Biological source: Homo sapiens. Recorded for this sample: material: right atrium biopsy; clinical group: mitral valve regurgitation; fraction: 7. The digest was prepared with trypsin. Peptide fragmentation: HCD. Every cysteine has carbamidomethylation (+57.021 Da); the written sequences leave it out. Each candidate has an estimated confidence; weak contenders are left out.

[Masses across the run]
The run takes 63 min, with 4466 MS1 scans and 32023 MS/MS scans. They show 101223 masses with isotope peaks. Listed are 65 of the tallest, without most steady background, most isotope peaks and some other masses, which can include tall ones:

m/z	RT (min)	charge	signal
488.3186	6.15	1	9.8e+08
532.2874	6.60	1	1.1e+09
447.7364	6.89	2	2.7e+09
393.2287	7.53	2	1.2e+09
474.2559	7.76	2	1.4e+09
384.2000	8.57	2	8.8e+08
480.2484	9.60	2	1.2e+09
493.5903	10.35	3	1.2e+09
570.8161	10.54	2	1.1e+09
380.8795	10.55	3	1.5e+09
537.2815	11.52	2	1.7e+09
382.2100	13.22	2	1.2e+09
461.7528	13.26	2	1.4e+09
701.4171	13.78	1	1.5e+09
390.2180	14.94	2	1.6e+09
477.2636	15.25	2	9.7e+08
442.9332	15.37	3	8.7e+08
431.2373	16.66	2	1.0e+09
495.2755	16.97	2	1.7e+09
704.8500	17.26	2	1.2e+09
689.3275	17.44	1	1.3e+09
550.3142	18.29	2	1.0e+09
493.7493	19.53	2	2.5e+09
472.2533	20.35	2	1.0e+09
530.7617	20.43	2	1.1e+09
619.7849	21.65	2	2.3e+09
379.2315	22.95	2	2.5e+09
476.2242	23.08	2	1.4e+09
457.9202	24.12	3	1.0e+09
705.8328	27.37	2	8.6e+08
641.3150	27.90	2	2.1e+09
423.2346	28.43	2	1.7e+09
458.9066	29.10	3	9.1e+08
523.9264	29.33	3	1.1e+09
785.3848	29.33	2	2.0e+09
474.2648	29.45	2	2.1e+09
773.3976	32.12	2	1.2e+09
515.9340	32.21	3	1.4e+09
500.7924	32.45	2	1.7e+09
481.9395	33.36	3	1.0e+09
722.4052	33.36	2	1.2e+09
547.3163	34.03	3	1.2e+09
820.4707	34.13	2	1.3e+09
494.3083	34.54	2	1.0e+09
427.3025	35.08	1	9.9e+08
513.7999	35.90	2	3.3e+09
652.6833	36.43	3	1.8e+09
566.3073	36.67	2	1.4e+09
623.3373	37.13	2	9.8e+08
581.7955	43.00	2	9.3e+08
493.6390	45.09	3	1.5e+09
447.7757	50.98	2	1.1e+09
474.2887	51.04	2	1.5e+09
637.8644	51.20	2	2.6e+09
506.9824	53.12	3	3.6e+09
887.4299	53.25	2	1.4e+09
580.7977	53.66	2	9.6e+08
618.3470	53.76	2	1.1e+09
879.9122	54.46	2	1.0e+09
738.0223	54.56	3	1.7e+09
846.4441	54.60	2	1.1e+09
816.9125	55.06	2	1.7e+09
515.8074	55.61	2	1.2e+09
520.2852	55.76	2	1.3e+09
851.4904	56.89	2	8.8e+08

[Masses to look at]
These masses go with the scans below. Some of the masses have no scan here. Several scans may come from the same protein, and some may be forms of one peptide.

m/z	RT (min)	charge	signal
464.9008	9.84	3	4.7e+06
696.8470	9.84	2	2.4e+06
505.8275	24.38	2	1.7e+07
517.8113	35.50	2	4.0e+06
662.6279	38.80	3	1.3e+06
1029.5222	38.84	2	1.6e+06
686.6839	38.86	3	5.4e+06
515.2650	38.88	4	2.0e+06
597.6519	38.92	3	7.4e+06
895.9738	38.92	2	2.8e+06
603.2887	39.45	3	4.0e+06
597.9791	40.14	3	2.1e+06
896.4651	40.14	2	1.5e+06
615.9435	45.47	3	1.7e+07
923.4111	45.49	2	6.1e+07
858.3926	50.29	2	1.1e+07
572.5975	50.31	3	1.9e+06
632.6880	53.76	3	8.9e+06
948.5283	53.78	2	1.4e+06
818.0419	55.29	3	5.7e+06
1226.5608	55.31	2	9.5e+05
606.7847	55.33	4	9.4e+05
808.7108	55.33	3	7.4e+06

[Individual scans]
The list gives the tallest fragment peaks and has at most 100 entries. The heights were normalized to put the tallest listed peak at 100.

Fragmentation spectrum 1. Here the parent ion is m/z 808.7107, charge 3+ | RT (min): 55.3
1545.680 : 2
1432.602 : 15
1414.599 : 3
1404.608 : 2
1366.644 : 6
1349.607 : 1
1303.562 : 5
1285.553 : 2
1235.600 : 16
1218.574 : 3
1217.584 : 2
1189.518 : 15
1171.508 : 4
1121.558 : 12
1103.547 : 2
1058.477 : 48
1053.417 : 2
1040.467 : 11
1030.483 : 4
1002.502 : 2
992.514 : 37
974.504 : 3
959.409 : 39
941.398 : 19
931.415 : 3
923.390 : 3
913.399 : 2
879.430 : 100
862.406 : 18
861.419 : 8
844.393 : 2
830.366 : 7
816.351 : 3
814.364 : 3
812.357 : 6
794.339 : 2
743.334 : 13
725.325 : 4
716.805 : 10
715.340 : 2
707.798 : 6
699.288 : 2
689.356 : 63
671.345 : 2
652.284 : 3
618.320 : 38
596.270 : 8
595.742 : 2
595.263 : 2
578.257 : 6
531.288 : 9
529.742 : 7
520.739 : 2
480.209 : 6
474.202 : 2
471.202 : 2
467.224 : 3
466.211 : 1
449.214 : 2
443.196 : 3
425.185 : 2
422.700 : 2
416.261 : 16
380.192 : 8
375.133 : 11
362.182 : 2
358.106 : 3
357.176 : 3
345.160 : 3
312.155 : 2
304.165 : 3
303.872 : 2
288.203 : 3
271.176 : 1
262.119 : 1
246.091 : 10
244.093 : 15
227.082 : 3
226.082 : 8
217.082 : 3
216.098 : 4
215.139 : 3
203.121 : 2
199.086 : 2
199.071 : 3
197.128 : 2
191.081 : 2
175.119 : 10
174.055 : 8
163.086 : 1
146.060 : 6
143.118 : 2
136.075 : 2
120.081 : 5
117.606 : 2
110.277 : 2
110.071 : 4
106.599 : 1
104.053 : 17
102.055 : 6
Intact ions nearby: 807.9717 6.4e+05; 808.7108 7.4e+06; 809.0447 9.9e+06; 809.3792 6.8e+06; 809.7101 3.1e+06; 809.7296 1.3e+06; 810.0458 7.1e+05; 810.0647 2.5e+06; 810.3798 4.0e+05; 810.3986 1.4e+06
Assignments: 175.12 (y1 +R) | 288.20 (y2 +I) | 416.26 (y3 +Q) | 531.29 (y4 +D) | 618.32 (y5 +S) | 689.36 (y6 +A) | 879.43 (y7 +W[+3.9949]) | 992.51 (y8 +I) | 1121.56 (y9 +E) | 1235.60 (y10 +N) | 1366.64 (y11 +M) | 380.19 (b3 +ELH) | 467.22 (b4 +S) | 596.27 (b5 +E) | 743.33 (b6 +F) | 830.37 (b7 +S) | 959.41 (b8 +E) | 480.21 (b8++) | 1058.48 (b9 +V) | 529.74 (b9++) | 1189.52 (b10 +M) | 595.26 (b10++) | 1303.56 (b11 +N) | 652.28 (b11++) | 1432.60 (b12 +E) | 716.81 (b12++) | 1545.68 (b13 +I) | 271.18 (y2-NH3) | 671.35 (y6-H2O) | 861.42 (y7-H2O) | 862.41 (y7-NH3) | 974.50 (y8-H2O) | 1103.55 (y9-H2O) | 1217.58 (y10-H2O) | 1218.57 (y10-NH3) | 1349.61 (y11-NH3) | 362.18 (b3-H2O) | 449.21 (b4-H2O) | 578.26 (b5-H2O) | 725.33 (b6-H2O) | 812.36 (b7-H2O) | 941.40 (b8-H2O) | 471.20 (b8-H2O++) | 1040.47 (b9-H2O) | 520.74 (b9-H2O++) | 1171.51 (b10-H2O) | 1285.55 (b11-H2O) | 1414.60 (b12-H2O) | 707.80 (b12-H2O++) | 102.06 (a1) | 215.14 (a2) | 715.34 (a6) | 931.42 (a8) | 1030.48 (a9) | 1404.61 (a12) | 199.07 (int(SE-H2O)) | 216.10 (int(NE-CO)) | 217.08 (int(SE)) | 226.08 (int(NE-H2O)) | 244.09 (int(NE)) | 246.09 (int(MN)) | 262.12 (int(W[+3.9949]A)) | 304.17 (int(IW[+3.9949])) | 345.16 (int(VMN)) | 357.18 (int(NEI)) | 375.13 (int(MNE)) | 474.20 (int(EVMN)) | 104.05 (imm M) | 110.07 (imm H) | 120.08 (imm F)
Leading candidate: ELHSEFSEVMNEIW[+3.9949]ASDQIR
Match confidence: good
From: Trifunctional enzyme subunit alpha, mitochondrial (HADHA, P40939)

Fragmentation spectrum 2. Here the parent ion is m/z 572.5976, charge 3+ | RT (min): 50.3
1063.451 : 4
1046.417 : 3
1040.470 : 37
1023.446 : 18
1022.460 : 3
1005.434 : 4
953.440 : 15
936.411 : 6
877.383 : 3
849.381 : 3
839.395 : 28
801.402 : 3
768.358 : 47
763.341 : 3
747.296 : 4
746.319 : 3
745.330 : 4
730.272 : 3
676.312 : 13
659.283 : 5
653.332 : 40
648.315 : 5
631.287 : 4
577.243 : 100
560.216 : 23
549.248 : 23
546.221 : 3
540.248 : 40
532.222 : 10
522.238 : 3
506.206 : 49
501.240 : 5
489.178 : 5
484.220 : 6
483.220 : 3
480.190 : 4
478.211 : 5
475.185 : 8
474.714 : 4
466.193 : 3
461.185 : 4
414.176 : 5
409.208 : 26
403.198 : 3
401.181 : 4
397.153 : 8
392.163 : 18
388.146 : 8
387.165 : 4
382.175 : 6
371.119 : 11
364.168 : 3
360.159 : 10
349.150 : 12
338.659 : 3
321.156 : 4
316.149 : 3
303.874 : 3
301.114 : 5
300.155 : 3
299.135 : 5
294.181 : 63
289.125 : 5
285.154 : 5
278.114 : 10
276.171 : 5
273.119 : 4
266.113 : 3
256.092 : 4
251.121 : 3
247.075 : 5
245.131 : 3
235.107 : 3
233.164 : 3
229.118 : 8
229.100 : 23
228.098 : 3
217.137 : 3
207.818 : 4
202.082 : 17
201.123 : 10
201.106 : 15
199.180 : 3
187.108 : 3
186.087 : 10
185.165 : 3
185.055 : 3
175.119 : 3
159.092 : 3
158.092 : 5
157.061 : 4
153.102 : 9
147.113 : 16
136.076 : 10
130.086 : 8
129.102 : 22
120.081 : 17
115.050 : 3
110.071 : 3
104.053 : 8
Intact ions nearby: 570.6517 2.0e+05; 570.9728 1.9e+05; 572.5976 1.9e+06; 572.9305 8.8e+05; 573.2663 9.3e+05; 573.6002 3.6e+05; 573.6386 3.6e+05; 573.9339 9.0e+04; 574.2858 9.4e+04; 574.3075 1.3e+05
Assignments: 147.11 (y1 +K) | 294.18 (y2 +F) | 409.21 (y3 +D) | 540.25 (y4 +M) | 653.33 (y5 +L) | 768.36 (y6 +D) | 839.40 (y7 +A) | 953.44 (y8 +N) | 1040.47 (y9 +S) | 229.10 (b2 +PM) | 392.16 (b3 +Y) | 506.21 (b4 +N) | 577.24 (b5 +A) | 676.31 (b6 +V) | 763.34 (b7 +S) | 877.38 (b8 +N) | 1063.45 (b10 +AD) | 129.10 (y1-H2O) | 130.09 (y1-NH3) | 276.17 (y2-H2O) | 522.24 (y4-H2O) | 936.41 (y8-NH3) | 1022.46 (y9-H2O) | 1023.45 (y9-NH3) | 489.18 (b4-NH3) | 560.22 (b5-NH3) | 659.28 (b6-NH3) | 745.33 (b7-H2O) | 746.32 (b7-NH3) | 1046.42 (b10-NH3) | 201.11 (a2) | 364.17 (a3) | 478.21 (a4) | 549.25 (a5) | 648.32 (a6) | 158.09 (int(NA-CO)) | 186.09 (int(NA)) | 187.11 (int(VS)) | 201.12 (int(DL-CO)) | 202.08 (int(SN)) | 217.14 (int(LM-CO)) | 229.12 (int(DL)) | 245.13 (int(LM)) | 247.08 (int(MD)) | 273.12 (int(SNA)) | 278.11 (int(YN)) | 285.15 (int(NAV)) | 300.16 (int(ADL)) | 301.11 (int(NAD)) | 349.15 (int(YNA)) | 360.16 (int(DLM)) | 388.15 (int(SNAD)) | 475.19 (int(DLMD)) | 480.19 (int(MYNA)) | 104.05 (imm M) | 120.08 (imm F) | 136.08 (imm Y)
Leading candidate: PMYNAVSNADLMDFK
Match confidence: firm
From: Natriuretic peptides A (NPPA, P01160)

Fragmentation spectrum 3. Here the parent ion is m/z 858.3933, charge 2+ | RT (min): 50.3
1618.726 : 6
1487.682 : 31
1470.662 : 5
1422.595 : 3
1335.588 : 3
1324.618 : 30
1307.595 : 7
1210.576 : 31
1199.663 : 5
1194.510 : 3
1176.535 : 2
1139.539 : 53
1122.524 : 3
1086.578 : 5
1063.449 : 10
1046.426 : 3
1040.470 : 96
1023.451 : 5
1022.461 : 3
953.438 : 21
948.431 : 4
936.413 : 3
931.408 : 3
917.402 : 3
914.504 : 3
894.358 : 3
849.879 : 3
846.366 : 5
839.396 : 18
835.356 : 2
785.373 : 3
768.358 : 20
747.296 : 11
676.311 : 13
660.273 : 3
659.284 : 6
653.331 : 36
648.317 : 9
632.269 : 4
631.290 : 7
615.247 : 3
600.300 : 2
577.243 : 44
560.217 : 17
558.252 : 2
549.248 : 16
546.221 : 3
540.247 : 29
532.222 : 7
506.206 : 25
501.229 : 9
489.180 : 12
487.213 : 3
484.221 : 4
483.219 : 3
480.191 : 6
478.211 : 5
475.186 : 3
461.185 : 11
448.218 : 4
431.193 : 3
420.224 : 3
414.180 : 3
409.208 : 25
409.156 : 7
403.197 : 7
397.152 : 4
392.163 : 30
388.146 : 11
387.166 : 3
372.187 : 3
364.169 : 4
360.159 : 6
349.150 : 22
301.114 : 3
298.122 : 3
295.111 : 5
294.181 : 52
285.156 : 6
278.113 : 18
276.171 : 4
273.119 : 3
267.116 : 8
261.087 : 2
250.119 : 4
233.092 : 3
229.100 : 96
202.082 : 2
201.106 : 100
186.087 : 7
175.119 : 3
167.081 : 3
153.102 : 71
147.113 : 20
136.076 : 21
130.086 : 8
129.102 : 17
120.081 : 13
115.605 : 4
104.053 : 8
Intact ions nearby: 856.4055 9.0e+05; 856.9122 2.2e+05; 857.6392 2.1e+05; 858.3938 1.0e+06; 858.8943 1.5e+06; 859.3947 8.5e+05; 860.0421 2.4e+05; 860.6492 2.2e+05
The same neutral mass as scan 2, at another charge and at about the same time. Shared peaks include scan 2's y2, y3, y4, y5, y6, y7, y8 and y9.
Assignments: 147.11 (y1 +K) | 294.18 (y2 +F) | 409.21 (y3 +D) | 540.25 (y4 +M) | 653.33 (y5 +L) | 768.36 (y6 +D) | 839.40 (y7 +A) | 953.44 (y8 +N) | 1040.47 (y9 +S) | 1139.54 (y10 +V) | 1210.58 (y11 +A) | 1324.62 (y12 +N) | 1487.68 (y13 +Y) | 1618.73 (y14 +M) | 229.10 (b2 +PM) | 392.16 (b3 +Y) | 506.21 (b4 +N) | 577.24 (b5 +A) | 676.31 (b6 +V) | 948.43 (b9 +SNA) | 1063.45 (b10 +D) | 1176.54 (b11 +L) | 1422.60 (b13 +MD) | 129.10 (y1-H2O) | 130.09 (y1-NH3) | 276.17 (y2-H2O) | 936.41 (y8-NH3) | 1022.46 (y9-H2O) | 1023.45 (y9-NH3) | 1470.66 (y13-NH3) | 489.18 (b4-NH3) | 560.22 (b5-NH3) | 659.28 (b6-NH3) | 1046.43 (b10-NH3) | 201.11 (a2) | 364.17 (a3) | 478.21 (a4) | 549.25 (a5) | 648.32 (a6) | 849.88 (parent-NH3++) | 186.09 (int(NA)) | 202.08 (int(SN)) | 250.12 (int(YN-CO)) | 267.12 (int(MY-CO)) | 273.12 (int(SNA)) | 278.11 (int(YN)) | 285.16 (int(NAV)) | 295.11 (int(MY)) | 301.11 (int(NAD)) | 349.15 (int(YNA)) | 360.16 (int(DLM)) | 372.19 (int(NAVS)) | 388.15 (int(SNAD)) | 409.16 (int(MYN)) | 431.19 (int(ADLM)) | 448.22 (int(YNAV)) | 475.19 (int(DLMD)) | 480.19 (int(MYNA)) | 104.05 (imm M) | 120.08 (imm F) | 136.08 (imm Y)
Leading candidate: PMYNAVSNADLMDFK
Match confidence: firm
From: Natriuretic peptides A (NPPA, P01160)

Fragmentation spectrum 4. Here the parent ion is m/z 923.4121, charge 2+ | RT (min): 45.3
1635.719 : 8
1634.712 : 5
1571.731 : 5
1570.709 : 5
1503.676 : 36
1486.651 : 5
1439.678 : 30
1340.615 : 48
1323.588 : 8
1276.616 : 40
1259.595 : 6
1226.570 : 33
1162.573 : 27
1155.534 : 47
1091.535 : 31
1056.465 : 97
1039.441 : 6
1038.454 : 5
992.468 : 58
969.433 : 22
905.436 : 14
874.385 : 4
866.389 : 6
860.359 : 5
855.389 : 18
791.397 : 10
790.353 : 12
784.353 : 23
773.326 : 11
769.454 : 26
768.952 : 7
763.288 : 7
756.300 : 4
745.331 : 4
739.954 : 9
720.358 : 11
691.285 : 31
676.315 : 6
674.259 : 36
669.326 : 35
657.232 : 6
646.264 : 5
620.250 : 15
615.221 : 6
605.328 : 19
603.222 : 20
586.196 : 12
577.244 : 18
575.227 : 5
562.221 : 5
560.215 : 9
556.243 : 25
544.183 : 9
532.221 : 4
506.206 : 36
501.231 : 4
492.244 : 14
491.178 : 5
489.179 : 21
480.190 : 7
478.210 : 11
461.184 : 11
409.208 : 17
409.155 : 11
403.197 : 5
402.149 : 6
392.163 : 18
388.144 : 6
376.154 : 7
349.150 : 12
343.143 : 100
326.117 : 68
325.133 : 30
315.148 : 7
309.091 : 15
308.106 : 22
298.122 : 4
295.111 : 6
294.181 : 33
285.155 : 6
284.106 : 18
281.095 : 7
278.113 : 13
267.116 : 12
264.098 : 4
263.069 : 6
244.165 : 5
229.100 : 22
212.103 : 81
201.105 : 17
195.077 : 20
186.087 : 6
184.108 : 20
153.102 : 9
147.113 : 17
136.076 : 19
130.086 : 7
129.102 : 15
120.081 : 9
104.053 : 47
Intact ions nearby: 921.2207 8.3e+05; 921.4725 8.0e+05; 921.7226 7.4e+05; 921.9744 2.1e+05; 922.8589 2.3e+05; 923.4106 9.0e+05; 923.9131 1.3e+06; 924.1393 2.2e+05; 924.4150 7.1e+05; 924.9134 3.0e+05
Compared with scan 3, this peptide measures about 130.04 Da heavier. Shared peaks include scan 3's y1, y2 and y3. Moved by the same mass: scan 3's y7 to 969.43 (y8 here), y11 to 1340.62 (y12 here).
Assignments: 147.11 (y1 +K) | 294.18 (y2 +F) | 409.21 (y3 +D) | 556.24 (y4 +M[+15.9949]) | 669.33 (y5 +L) | 784.35 (y6 +D) | 855.39 (y7 +A) | 969.43 (y8 +N) | 1056.47 (y9 +S) | 1155.53 (y10 +V) | 1226.57 (y11 +A) | 1340.62 (y12 +N) | 1503.68 (y13 +Y) | 1634.71 (y14 +M) | 866.39 (y15++ +P) | 212.10 (b2 +NP) | 343.14 (b3 +M) | 506.21 (b4 +Y) | 620.25 (b5 +N) | 691.29 (b6 +A) | 790.35 (b7 +V) | 129.10 (y1-H2O) | 130.09 (y1-NH3) | 492.24 (y4-CH4SO) | 605.33 (y5-CH4SO) | 720.36 (y6-CH4SO) | 791.40 (y7-CH4SO) | 905.44 (y8-CH4SO) | 992.47 (y9-CH4SO) | 1038.45 (y9-H2O) | 1039.44 (y9-NH3) | 1091.54 (y10-CH4SO) | 1162.57 (y11-CH4SO) | 1276.62 (y12-CH4SO) | 1323.59 (y12-NH3) | 1439.68 (y13-CH4SO) | 1486.65 (y13-NH3) | 1570.71 (y14-CH4SO) | 195.08 (b2-NH3) | 325.13 (b3-H2O) | 326.12 (b3-NH3) | 489.18 (b4-NH3) | 603.22 (b5-NH3) | 674.26 (b6-NH3) | 773.33 (b7-NH3) | 860.36 (b8-NH3) | 1635.72 (b15-CH4SO) | 184.11 (a2) | 315.15 (a3) | 478.21 (a4) | 186.09 (int(NA)) | 201.11 (int(PM-CO)) | 229.10 (int(PM)) | 263.07 (int(M[+15.9949]D)) | 267.12 (int(MY-CO)) | 278.11 (int(YN)) | 285.16 (int(NAV)) | 295.11 (int(MY)) | 349.15 (int(YNA)) | 376.15 (int(DLM[+15.9949])) | 388.14 (int(SNAD)) | 392.16 (int(PMY)) | 409.16 (int(MYN)) | 480.19 (int(MYNA)) | 491.18 (int(DLM[+15.9949]D)) | 577.24 (int(PMYNA)) | 676.32 (int(PMYNAV)) | 104.05 (imm M) | 120.08 (imm F) | 136.08 (imm Y)
Leading candidate: NPMYNAVSNADLM[+15.9949]DFK
Match confidence: firm
From: Natriuretic peptides A (NPPA, P01160)

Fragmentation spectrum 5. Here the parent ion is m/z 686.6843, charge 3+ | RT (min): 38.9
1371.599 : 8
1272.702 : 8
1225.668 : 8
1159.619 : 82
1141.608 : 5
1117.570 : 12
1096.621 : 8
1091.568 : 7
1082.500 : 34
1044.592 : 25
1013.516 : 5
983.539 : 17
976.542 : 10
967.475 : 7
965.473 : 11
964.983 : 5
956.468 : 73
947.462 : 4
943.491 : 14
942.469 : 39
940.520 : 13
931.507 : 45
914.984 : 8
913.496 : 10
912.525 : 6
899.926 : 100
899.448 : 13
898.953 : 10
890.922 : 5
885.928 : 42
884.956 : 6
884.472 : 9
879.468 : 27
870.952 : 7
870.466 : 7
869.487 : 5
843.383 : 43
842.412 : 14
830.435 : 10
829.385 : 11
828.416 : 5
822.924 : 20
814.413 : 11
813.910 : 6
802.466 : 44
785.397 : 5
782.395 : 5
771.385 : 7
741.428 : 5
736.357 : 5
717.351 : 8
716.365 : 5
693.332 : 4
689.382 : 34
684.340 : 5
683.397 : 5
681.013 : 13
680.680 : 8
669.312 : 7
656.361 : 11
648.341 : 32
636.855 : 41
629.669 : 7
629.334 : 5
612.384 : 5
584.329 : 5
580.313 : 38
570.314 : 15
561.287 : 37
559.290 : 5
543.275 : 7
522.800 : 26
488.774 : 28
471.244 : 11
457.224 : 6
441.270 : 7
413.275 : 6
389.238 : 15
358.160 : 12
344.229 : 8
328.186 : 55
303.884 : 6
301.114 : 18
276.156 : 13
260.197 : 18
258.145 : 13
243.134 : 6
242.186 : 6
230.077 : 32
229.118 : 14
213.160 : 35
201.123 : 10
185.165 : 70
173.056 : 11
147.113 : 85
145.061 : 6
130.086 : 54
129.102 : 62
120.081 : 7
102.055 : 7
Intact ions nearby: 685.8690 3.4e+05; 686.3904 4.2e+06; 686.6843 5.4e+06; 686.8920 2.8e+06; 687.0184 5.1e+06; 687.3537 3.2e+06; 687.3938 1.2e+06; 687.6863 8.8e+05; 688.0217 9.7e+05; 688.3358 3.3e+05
Assignments: 147.11 (y1 +K) | 260.20 (y2 +L) | 344.23 (y6++) | 976.54 (y9 +SSD) | 488.77 (y9++) | 1091.57 (y10 +D) | 716.37 (y13++ +GPW) | 822.92 (y15++ +GR) | 879.47 (y16++ +L) | 914.98 (y17++ +A) | 943.49 (y18++ +G) | 629.33 (y18+++) | 648.34 (y19+++ +G) | 173.06 (b2 +DG) | 230.08 (b3 +G) | 301.11 (b4 +A) | 684.34 (b8) | 967.48 (b10 +PW) | 1082.50 (b11 +D) | 1371.60 (b14 +SSD) | 843.38 (b17++ +RSA) | 899.93 (b18++ +L) | 956.47 (b19++ +L) | 129.10 (y1-H2O) | 130.09 (y1-NH3) | 242.19 (y2-H2O) | 814.41 (y15-NH3++) | 870.47 (y16-H2O++) | 870.95 (y16-NH3++) | 890.92 (b18-H2O++) | 947.46 (b19-H2O++) | 145.06 (a2) | 680.68 (parent-H2O+++) | 681.01 (parent-NH3+++) | 629.67 (y18+++ M+1)
Leading candidate: DGGALGRGPWDSSDRSALLK
Match confidence: firm
From: Natriuretic peptides A (NPPA, P01160)
Further peaks fit a co-eluting peptide: VLDLELKGDIEK, charge 2, m/z 686.39; its peaks: 213.16 (b2) | 276.16 (y2) | 328.19 (b3) | 389.24 (y3) | 441.27 (b4) | 561.29 (y5) | 570.31 (b5) | 683.40 (b6) | 689.38 (y6) | 802.47 (y7) | 931.51 (y8) | 983.54 (b9) | 1044.59 (y9) | 1096.62 (b10) | 1159.62 (y10) | 1225.67 (b11) | 1272.70 (y11)

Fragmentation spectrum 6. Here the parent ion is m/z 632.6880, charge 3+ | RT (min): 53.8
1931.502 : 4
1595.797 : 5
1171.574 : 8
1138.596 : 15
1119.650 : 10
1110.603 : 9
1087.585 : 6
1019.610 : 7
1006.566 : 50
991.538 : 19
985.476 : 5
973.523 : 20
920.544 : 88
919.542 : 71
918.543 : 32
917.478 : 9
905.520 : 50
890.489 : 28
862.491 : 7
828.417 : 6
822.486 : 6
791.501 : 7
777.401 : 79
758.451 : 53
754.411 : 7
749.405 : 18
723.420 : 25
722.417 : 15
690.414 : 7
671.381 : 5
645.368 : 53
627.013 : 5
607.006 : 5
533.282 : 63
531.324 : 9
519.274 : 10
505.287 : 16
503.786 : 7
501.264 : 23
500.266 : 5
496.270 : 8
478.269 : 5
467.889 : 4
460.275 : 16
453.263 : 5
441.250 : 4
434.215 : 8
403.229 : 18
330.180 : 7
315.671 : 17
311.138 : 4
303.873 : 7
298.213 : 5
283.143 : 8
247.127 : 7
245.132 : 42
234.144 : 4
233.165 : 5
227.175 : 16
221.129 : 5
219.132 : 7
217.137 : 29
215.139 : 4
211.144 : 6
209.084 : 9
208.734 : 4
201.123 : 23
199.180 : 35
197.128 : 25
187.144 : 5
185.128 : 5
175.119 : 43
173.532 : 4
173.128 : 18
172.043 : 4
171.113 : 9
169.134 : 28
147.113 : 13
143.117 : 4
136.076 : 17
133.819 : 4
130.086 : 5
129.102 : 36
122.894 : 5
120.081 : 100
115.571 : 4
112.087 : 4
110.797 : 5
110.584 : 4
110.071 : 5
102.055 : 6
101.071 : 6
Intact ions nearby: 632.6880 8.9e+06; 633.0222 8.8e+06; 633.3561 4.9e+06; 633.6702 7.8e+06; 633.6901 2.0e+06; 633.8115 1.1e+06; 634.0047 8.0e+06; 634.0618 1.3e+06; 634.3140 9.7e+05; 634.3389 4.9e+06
Assignments: 175.12 (y1 +R) | 403.23 (y3 +LD) | 531.32 (y4 +K) | 645.37 (y5 +N) | 758.45 (y6 +I) | 905.52 (y7 +F) | 453.26 (y7++) | 1006.57 (y8 +T) | 503.79 (y8++) | 1119.65 (y9 +L) | 434.22 (b3 +RYN) | 533.28 (b4 +V) | 315.67 (b5++ +P) | 777.40 (b6 +F) | 890.49 (b7 +L) | 991.54 (b8 +T) | 496.27 (b8++) | 1138.60 (b9 +F) | 973.52 (b8-H2O) | 505.29 (a4) | 749.41 (a6) | 862.49 (a7) | 1110.60 (a9) | 627.01 (parent-NH3+++) | 169.13 (int(VP-CO)) | 187.14 (int(LT-CO)) | 197.13 (int(VP)) | 215.14 (int(LT)) | 112.09 (imm R-NH3) | 120.08 (imm F) | 136.08 (imm Y)
Leading candidate: RYNVPFLTFINKLDR
Match confidence: firm
From: Elongation factor G, mitochondrial (GFM1, Q96RP9)

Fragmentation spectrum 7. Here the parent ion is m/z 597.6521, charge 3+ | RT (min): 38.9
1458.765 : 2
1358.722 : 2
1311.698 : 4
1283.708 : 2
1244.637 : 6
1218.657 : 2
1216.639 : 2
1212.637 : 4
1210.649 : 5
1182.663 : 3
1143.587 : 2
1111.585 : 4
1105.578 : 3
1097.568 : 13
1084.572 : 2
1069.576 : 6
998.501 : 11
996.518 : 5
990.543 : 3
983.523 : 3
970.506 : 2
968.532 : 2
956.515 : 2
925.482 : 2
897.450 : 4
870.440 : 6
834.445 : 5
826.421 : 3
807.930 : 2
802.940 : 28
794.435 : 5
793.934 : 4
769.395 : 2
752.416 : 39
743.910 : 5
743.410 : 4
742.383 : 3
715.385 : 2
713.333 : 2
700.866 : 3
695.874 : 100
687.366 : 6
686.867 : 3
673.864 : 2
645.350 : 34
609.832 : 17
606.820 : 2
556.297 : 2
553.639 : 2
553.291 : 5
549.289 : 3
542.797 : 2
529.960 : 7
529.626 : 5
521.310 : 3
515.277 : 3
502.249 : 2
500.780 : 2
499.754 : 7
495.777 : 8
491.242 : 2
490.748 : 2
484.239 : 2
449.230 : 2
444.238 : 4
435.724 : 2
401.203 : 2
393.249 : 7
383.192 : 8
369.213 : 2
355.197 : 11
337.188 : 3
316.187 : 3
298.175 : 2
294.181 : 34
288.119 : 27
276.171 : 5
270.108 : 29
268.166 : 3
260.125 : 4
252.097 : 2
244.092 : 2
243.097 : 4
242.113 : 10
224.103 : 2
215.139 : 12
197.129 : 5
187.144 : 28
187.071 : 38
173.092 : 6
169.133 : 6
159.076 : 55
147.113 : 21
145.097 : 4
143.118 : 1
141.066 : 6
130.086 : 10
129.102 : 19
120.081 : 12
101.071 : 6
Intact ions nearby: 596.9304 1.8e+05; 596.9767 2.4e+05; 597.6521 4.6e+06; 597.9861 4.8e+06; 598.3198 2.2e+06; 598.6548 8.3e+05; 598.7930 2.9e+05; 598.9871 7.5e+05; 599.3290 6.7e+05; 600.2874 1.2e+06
Assignments: 147.11 (y1 +K) | 294.18 (y2 +F) | 393.25 (y3 +V) | 197.13 (y3++) | 521.31 (y4 +Q) | 834.45 (y7 +GQQ) | 990.54 (y8 +R) | 495.78 (y8++) | 1105.58 (y9 +D) | 553.29 (y9++) | 1218.66 (y10 +L) | 609.83 (y10++) | 645.35 (y11++ +A) | 695.87 (y12++ +T) | 752.42 (y13++ +L) | 802.94 (y14++ +T) | 187.07 (b2 +DA) | 288.12 (b3 +T) | 401.20 (b4 +L) | 502.25 (b5 +T) | 129.10 (y1-H2O) | 130.09 (y1-NH3) | 276.17 (y2-H2O) | 686.87 (y12-H2O++) | 687.37 (y12-NH3++) | 743.41 (y13-H2O++) | 743.91 (y13-NH3++) | 793.93 (y14-H2O++) | 270.11 (b3-H2O) | 383.19 (b4-H2O) | 484.24 (b5-H2O) | 996.52 (b10-H2O) | 159.08 (a2) | 260.13 (a3) | 145.10 (int(AT-CO)) | 173.09 (int(AT)) | 187.14 (int(TL-CO)) | 215.14 (int(TL)) | 298.18 (int(TLT-H2O)) | 316.19 (int(TLT)) | 101.07 (imm Q) | 120.08 (imm F) | 794.44 (y14-H2O++ M+1)
Leading candidate: DATLTALDRGQQQVFK
Match confidence: firm
From: Trifunctional enzyme subunit alpha, mitochondrial (HADHA, P40939)

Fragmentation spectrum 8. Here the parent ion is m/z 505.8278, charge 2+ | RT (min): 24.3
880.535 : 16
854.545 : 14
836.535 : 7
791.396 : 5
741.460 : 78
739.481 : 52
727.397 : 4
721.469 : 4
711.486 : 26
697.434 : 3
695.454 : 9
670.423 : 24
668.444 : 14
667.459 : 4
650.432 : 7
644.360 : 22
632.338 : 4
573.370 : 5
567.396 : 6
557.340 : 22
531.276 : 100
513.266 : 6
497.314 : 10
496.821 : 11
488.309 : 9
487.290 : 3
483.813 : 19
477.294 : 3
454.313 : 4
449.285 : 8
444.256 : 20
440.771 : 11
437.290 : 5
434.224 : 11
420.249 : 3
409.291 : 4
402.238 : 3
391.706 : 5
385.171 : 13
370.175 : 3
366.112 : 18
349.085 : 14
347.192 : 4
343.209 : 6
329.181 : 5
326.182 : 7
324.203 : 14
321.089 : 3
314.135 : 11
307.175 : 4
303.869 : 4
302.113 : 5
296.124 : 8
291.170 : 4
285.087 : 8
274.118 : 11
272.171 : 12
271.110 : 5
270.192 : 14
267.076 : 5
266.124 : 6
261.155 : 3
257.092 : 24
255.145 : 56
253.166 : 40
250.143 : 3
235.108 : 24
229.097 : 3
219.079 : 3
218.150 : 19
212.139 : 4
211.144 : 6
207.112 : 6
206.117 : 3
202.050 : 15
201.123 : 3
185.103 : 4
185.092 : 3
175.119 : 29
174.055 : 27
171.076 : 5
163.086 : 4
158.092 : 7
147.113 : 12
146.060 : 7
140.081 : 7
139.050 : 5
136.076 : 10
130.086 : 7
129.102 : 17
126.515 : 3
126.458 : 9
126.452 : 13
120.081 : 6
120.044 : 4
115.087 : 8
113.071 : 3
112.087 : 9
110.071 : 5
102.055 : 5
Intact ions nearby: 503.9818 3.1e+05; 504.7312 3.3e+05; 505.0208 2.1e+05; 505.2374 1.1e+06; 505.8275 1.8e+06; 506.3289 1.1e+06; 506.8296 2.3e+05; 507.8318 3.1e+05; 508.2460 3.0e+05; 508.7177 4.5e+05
Assignments: 175.12 (y1 +R) | 272.17 (y2 +P) | 343.21 (y3 +A) | 444.26 (y4 +T) | 557.34 (y5 +L) | 670.42 (y6 +L) | 741.46 (y7 +A) | 449.29 (y8++ +R) | 270.19 (b2 +LR) | 454.31 (b4 +AL) | 567.40 (b5 +L) | 668.44 (b6 +T) | 739.48 (b7 +A) | 836.54 (b8 +P) | 158.09 (y1-NH3) | 255.15 (y2-NH3) | 326.18 (y3-NH3) | 880.54 (y8-NH3) | 440.77 (y8-NH3++) | 253.17 (b2-NH3) | 324.20 (b3-NH3) | 437.29 (b4-NH3) | 650.43 (b6-H2O) | 721.47 (b7-H2O) | 711.49 (a7) | 496.82 (parent-H2O++) | 497.31 (parent-NH3++) | 112.09 (imm R-NH3)
Leading candidate: LRALLTAPR
Match confidence: firm
From: Natriuretic peptides A (NPPA, P01160)

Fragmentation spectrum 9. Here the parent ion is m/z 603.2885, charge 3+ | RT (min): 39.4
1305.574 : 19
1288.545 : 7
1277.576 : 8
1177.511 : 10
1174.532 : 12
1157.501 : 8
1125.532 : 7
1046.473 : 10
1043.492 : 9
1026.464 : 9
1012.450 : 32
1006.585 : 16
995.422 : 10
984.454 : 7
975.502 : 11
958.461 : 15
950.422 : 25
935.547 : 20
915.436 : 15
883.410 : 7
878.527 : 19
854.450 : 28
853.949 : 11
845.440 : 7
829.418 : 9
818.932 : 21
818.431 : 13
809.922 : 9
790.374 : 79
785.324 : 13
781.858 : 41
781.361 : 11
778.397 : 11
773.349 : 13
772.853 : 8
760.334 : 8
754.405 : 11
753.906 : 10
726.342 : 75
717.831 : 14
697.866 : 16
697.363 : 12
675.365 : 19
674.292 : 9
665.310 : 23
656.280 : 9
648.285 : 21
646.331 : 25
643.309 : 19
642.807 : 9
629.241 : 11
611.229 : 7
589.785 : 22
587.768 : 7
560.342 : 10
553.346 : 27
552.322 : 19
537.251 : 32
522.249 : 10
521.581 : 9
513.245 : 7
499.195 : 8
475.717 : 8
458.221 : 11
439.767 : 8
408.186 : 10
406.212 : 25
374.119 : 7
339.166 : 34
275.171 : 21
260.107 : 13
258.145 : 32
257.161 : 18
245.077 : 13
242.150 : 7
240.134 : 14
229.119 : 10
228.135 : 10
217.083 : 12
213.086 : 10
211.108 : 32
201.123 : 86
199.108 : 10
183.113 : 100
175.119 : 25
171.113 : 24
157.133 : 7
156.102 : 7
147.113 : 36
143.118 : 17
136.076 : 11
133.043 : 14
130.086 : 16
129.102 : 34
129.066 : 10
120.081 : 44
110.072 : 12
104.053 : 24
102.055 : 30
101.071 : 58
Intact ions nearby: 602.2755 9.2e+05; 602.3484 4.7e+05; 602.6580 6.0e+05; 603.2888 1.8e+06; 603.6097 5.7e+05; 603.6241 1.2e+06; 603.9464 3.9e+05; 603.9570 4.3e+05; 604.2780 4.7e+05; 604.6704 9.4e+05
Assignments: 147.11 (y1 +K) | 275.17 (y2 +Q) | 406.21 (y3 +M) | 537.25 (y4 +M) | 665.31 (y5 +Q) | 778.40 (y6 +L) | 589.79 (y9++ +RDE) | 646.33 (y10++ +L) | 726.34 (y11++ +C) | 790.37 (y12++ +Q) | 229.12 (b2 +EV) | 129.10 (y1-H2O) | 130.09 (y1-NH3) | 257.16 (y2-H2O) | 258.15 (y2-NH3) | 648.29 (y5-NH3) | 717.83 (y11-NH3++) | 781.36 (y12-H2O++) | 781.86 (y12-NH3++) | 211.11 (b2-H2O) | 339.17 (b3-H2O) | 499.20 (b4-H2O) | 883.41 (b7-H2O) | 1012.45 (b8-H2O) | 1125.53 (b9-H2O) | 102.06 (a1) | 201.12 (a2) | 217.08 (int(DE-CO)) | 228.14 (int(VQ)) | 242.15 (int(LQ)) | 245.08 (int(DE)) | 260.11 (int(QM)) | 101.07 (imm Q) | 104.05 (imm M) | 133.04 (imm C(cam))
Leading candidate: EVQCLRDELQMMQK
Match confidence: firm
From: TRIO and F-actin-binding protein (TRIOBP, Q9H2D6)

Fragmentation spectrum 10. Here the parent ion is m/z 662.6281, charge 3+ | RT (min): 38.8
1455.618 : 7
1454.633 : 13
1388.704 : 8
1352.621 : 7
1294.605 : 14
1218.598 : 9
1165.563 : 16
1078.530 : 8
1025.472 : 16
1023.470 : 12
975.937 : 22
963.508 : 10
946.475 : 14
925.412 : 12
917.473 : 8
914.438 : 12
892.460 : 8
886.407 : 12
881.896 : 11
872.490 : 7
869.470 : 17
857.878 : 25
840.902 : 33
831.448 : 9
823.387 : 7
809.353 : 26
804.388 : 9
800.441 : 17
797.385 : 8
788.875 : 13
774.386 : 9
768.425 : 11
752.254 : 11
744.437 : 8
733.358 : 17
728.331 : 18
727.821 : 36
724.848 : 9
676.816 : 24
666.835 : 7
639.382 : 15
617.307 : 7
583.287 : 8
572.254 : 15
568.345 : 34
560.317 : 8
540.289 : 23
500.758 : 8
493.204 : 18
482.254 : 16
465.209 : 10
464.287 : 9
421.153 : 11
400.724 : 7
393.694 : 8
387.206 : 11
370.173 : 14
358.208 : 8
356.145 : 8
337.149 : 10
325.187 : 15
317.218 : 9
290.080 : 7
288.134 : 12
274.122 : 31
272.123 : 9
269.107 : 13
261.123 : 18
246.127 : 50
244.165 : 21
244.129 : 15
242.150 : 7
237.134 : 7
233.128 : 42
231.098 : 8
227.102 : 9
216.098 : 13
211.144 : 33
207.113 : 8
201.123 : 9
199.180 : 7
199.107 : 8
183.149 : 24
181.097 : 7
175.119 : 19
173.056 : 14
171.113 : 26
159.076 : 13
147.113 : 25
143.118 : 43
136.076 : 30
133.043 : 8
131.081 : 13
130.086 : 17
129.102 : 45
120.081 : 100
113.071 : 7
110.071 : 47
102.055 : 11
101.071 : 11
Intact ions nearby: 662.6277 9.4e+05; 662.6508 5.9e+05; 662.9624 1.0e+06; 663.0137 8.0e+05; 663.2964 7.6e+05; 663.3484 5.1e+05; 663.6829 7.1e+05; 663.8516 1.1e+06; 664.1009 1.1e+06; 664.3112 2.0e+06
Assignments: 147.11 (y1 +K) | 317.22 (y3 +GI) | 464.29 (y4 +F) | 800.44 (y7 +HAQ) | 400.72 (y7++) | 963.51 (y8 +Y) | 482.25 (y8++) | 1078.53 (y9 +D) | 1165.56 (y10 +S) | 583.29 (y10++) | 1294.61 (y11 +E) | 1454.63 (y12 +C) | 727.82 (y12++) | 809.35 (y13++ +Y) | 857.88 (y14++ +P) | 572.25 (y14+++) | 173.06 (b2 +DG) | 272.12 (b3 +V) | 129.10 (y1-H2O) | 130.09 (y1-NH3) | 946.48 (y8-NH3) | 244.13 (a3) | 421.15 (int(PYC)) | 752.25 (int(PYCESD)) | 101.07 (imm Q) | 102.06 (imm E) | 110.07 (imm H) | 120.08 (imm F) | 133.04 (imm C(cam)) | 136.08 (imm Y)
Leading candidate: DGVPYCESDYHAQFGIK
Match confidence: firm
From: Actin-binding LIM protein 3 (ABLIM3, O94929)

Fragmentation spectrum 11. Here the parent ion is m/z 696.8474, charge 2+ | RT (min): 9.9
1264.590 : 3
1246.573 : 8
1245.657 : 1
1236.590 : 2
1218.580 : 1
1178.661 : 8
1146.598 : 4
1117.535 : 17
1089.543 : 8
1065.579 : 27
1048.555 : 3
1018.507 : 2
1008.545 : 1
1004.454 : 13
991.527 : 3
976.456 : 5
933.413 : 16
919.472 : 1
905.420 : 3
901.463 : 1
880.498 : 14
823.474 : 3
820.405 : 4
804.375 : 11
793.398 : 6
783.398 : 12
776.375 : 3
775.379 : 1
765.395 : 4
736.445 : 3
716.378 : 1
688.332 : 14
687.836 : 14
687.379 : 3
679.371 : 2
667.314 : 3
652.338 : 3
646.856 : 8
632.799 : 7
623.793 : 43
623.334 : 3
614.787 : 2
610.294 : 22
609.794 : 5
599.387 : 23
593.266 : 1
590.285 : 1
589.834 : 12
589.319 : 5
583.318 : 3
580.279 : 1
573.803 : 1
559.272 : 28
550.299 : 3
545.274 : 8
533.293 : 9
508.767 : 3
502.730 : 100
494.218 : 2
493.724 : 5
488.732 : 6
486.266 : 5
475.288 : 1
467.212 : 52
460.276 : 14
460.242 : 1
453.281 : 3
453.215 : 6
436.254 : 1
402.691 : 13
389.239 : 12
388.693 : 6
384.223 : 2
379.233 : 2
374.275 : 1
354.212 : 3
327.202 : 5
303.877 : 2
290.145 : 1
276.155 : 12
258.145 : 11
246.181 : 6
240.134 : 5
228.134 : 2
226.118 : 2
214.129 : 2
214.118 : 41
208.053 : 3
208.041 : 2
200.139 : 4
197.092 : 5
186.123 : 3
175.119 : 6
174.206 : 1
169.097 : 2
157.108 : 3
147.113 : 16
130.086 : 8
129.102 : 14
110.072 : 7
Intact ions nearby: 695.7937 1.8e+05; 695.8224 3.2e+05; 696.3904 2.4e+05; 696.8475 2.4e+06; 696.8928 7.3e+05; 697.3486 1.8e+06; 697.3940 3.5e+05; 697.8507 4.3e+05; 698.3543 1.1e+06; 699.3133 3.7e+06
Assignments: 147.11 (y1 +K) | 276.16 (y2 +E) | 389.24 (y3 +L) | 460.28 (y4 +A) | 589.32 (y5 +E) | 783.40 (y7 +GH) | 590.29 (y11++) | 1236.59 (y12 +G) | 214.13 (b2 +RG) | 610.29 (b6) | 667.31 (b7 +G) | 804.38 (b8 +H) | 402.69 (b8++) | 933.41 (b9 +E) | 467.21 (b9++) | 1004.45 (b10 +A) | 502.73 (b10++) | 1117.54 (b11 +L) | 559.27 (b11++) | 1246.57 (b12 +E) | 623.79 (b12++) | 129.10 (y1-H2O) | 130.09 (y1-NH3) | 258.15 (y2-H2O) | 1218.58 (y12-H2O) | 609.79 (y12-H2O++) | 593.27 (b6-NH3) | 493.72 (b10-H2O++) | 494.22 (b10-NH3++) | 614.79 (b12-H2O++) | 776.38 (a8) | 905.42 (a9) | 976.46 (a10) | 1089.54 (a11) | 687.84 (parent-H2O++) | 688.33 (parent-NH3++) | 110.07 (imm H)
Leading candidate: RGPPSDGHEALEK
Match confidence: firm
From: TRIO and F-actin-binding protein (TRIOBP, Q9H2D6)

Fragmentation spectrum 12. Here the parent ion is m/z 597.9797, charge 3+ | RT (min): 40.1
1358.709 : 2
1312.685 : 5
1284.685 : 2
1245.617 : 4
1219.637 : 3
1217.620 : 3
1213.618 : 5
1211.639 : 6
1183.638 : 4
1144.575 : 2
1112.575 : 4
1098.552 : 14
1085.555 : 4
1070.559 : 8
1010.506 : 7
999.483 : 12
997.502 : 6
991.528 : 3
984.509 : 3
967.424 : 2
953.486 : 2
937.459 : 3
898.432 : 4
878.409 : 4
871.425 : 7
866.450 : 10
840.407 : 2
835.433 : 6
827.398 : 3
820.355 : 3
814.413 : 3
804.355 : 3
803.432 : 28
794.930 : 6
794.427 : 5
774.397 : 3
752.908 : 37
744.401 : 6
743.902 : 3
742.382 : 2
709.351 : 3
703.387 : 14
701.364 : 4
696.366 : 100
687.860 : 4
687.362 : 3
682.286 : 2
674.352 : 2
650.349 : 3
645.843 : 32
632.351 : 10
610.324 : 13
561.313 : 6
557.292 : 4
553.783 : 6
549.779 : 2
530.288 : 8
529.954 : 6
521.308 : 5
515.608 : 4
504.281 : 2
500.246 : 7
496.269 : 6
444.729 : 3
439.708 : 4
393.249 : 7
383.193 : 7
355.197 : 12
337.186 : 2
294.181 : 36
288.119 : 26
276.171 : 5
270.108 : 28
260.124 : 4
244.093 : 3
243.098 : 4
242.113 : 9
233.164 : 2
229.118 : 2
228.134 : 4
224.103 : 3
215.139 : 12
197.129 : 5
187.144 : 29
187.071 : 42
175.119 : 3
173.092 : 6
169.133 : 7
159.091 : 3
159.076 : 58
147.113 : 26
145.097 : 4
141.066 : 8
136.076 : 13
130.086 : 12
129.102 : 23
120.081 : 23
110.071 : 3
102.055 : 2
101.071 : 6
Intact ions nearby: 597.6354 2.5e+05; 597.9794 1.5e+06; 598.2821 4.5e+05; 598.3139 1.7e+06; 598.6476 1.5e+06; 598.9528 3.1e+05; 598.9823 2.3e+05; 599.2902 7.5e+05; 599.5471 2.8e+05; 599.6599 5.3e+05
Relative to scan 7, this peptide measures about 0.98 Da heavier. Shared peaks include scan 7's b2, b3, y1, y2, y3, y3++ and y4. Moved by the same mass, divided by the ion's charge: scan 7's y7 to 835.43, y8 to 991.53, y8++ to 496.27, y9++ to 553.78, y10 to 1219.64.
Assignments: 147.11 (y1 +K) | 294.18 (y2 +F) | 393.25 (y3 +V) | 197.13 (y3++) | 521.31 (y4 +Q) | 650.35 (y5 +Q[+0.9840]) | 835.43 (y7 +GQ) | 991.53 (y8 +R) | 496.27 (y8++) | 553.78 (y9++ +D) | 1219.64 (y10 +L) | 610.32 (y10++) | 645.84 (y11++ +A) | 696.37 (y12++ +T) | 752.91 (y13++ +L) | 803.43 (y14++ +T) | 187.07 (b2 +DA) | 288.12 (b3 +T) | 129.10 (y1-H2O) | 130.09 (y1-NH3) | 276.17 (y2-H2O) | 504.28 (y4-NH3) | 687.36 (y12-H2O++) | 687.86 (y12-NH3++) | 743.90 (y13-H2O++) | 744.40 (y13-NH3++) | 794.43 (y14-H2O++) | 270.11 (b3-H2O) | 383.19 (b4-H2O) | 997.50 (b10-NH3) | 814.41 (b15-H2O++) | 159.08 (a2) | 260.12 (a3) | 145.10 (int(AT-CO)) | 173.09 (int(AT)) | 187.14 (int(TL-CO)) | 215.14 (int(TL)) | 228.13 (int(QV)) | 229.12 (int(LD)) | 101.07 (imm Q) | 120.08 (imm F) | 794.93 (y14-H2O++ M+1)
Leading candidate: DATLTALDRGQQ[+0.9840]QVFK
Match confidence: good
Competing matches: DATLTALDRGQ[+0.9840]QQVFK - speculative
From: Trifunctional enzyme subunit alpha, mitochondrial (HADHA, P40939)

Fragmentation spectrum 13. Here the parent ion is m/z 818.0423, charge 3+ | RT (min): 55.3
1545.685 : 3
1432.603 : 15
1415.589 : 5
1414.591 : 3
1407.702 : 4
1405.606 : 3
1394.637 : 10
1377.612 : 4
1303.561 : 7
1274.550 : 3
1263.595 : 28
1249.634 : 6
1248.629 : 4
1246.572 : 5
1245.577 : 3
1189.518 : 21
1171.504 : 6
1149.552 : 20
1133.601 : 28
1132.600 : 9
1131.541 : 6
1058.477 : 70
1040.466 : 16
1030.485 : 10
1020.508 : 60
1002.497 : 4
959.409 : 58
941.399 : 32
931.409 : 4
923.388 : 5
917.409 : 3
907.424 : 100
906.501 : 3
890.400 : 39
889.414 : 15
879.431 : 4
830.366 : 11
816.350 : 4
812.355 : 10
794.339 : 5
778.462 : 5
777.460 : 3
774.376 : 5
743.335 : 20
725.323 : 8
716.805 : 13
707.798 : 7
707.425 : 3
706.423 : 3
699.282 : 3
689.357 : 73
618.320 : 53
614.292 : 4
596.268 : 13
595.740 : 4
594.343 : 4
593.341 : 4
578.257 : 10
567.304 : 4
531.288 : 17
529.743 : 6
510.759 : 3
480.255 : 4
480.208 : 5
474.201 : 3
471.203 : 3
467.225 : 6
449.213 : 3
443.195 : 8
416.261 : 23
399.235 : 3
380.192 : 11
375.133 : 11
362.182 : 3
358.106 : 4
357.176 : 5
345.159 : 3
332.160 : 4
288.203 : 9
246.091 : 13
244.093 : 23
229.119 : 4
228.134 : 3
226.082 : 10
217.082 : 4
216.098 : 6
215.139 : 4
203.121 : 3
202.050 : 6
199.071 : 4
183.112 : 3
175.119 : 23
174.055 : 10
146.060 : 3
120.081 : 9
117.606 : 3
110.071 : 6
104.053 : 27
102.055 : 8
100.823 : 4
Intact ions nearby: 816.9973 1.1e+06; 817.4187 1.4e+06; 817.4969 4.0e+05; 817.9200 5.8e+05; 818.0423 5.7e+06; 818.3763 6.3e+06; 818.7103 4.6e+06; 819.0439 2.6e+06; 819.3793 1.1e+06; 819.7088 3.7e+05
Relative to scan 1, this peptide measures about 27.99 Da heavier. Recurring here: scan 1's b12++, b13, y1, y2, y3, y4, y5 and y6. Shifted by that mass: that scan's y7 to 907.42, y8 to 1020.51, y9 to 1149.55, y10 to 1263.60, y11 to 1394.64.
Assignments: 175.12 (y1 +R) | 288.20 (y2 +I) | 416.26 (y3 +Q) | 531.29 (y4 +D) | 618.32 (y5 +S) | 689.36 (y6 +A) | 907.42 (y7 +W[+31.9898]) | 1020.51 (y8 +I) | 510.76 (y8++) | 1149.55 (y9 +E) | 1263.60 (y10 +N) | 1394.64 (y11 +M) | 380.19 (b3 +ELH) | 467.23 (b4 +S) | 596.27 (b5 +E) | 743.34 (b6 +F) | 830.37 (b7 +S) | 959.41 (b8 +E) | 480.21 (b8++) | 1058.48 (b9 +V) | 529.74 (b9++) | 1189.52 (b10 +M) | 1303.56 (b11 +N) | 1432.60 (b12 +E) | 716.81 (b12++) | 1545.69 (b13 +I) | 399.24 (y3-NH3) | 889.41 (y7-H2O) | 890.40 (y7-NH3) | 1002.50 (y8-H2O) | 1131.54 (y9-H2O) | 1245.58 (y10-H2O) | 1246.57 (y10-NH3) | 1377.61 (y11-NH3) | 362.18 (b3-H2O) | 449.21 (b4-H2O) | 578.26 (b5-H2O) | 725.32 (b6-H2O) | 941.40 (b8-H2O) | 471.20 (b8-H2O++) | 1040.47 (b9-H2O) | 1171.50 (b10-H2O) | 1414.59 (b12-H2O) | 1415.59 (b12-NH3) | 707.80 (b12-H2O++) | 102.06 (a1) | 215.14 (a2) | 931.41 (a8) | 1030.49 (a9) | 199.07 (int(SE-H2O)) | 216.10 (int(NE-CO)) | 217.08 (int(SE)) | 226.08 (int(NE-H2O)) | 229.12 (int(EV)) | 244.09 (int(NE)) | 246.09 (int(MN)) | 332.16 (int(IW[+31.9898])) | 345.16 (int(VMN)) | 357.18 (int(NEI)) | 375.13 (int(MNE)) | 474.20 (int(EVMN)) | 104.05 (imm M) | 110.07 (imm H) | 120.08 (imm F)
Leading candidate: ELHSEFSEVMNEIW[+31.9898]ASDQIR
Match confidence: good
From: Trifunctional enzyme subunit alpha, mitochondrial (HADHA, P40939)

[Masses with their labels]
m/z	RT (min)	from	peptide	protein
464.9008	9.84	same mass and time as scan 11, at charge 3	RGPPSDGHEALEK	TRIOBP
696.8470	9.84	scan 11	RGPPSDGHEALEK	TRIOBP
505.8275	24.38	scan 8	LRALLTAPR	NPPA
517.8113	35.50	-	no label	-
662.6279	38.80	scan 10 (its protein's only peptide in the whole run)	DGVPYCESDYHAQFGIK	ABLIM3 (rests on one peptide)
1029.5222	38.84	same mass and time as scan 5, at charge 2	DGGALGRGPWDSSDRSALLK	NPPA
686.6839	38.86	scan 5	DGGALGRGPWDSSDRSALLK	NPPA
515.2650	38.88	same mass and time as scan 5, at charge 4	DGGALGRGPWDSSDRSALLK	NPPA
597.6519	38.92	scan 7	DATLTALDRGQQQVFK	HADHA
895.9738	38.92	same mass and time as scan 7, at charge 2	DATLTALDRGQQQVFK	HADHA
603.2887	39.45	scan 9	EVQCLRDELQMMQK	TRIOBP
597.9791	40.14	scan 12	DATLTALDRGQQ[+0.9840]QVFK (site uncertain)	HADHA
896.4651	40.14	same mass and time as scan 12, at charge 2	DATLTALDRGQQ[+0.9840]QVFK (site uncertain)	HADHA
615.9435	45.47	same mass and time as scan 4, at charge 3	NPMYNAVSNADLM[+15.9949]DFK	NPPA
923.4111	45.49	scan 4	NPMYNAVSNADLM[+15.9949]DFK	NPPA
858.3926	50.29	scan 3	PMYNAVSNADLMDFK	NPPA
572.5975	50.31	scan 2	PMYNAVSNADLMDFK	NPPA
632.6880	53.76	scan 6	RYNVPFLTFINKLDR	GFM1
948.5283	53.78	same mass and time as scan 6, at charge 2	RYNVPFLTFINKLDR	GFM1
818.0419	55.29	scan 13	ELHSEFSEVMNEIW[+31.9898]ASDQIR	HADHA
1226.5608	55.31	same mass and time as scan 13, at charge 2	ELHSEFSEVMNEIW[+31.9898]ASDQIR	HADHA
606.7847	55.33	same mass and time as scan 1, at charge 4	ELHSEFSEVMNEIW[+3.9949]ASDQIR	HADHA
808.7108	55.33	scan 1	ELHSEFSEVMNEIW[+3.9949]ASDQIR	HADHA

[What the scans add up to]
- Scans 1, 7, 12 and 13: 2 peptides of Trifunctional enzyme subunit alpha, mitochondrial (HADHA, P40939). These scans cover residues 67-86 and 391-406 of its 763 residues.
- Scans 2, 3, 4, 5 and 8: 4 peptides of Natriuretic peptides A (NPPA, P01160). These scans cover residues 26-41, 93-112 and 115-123 of its 151 residues.
- Scans 9 and 11: 2 peptides of TRIO and F-actin-binding protein (TRIOBP, Q9H2D6). These scans cover residues 2058-2070 and 2299-2312 of its 2365 residues.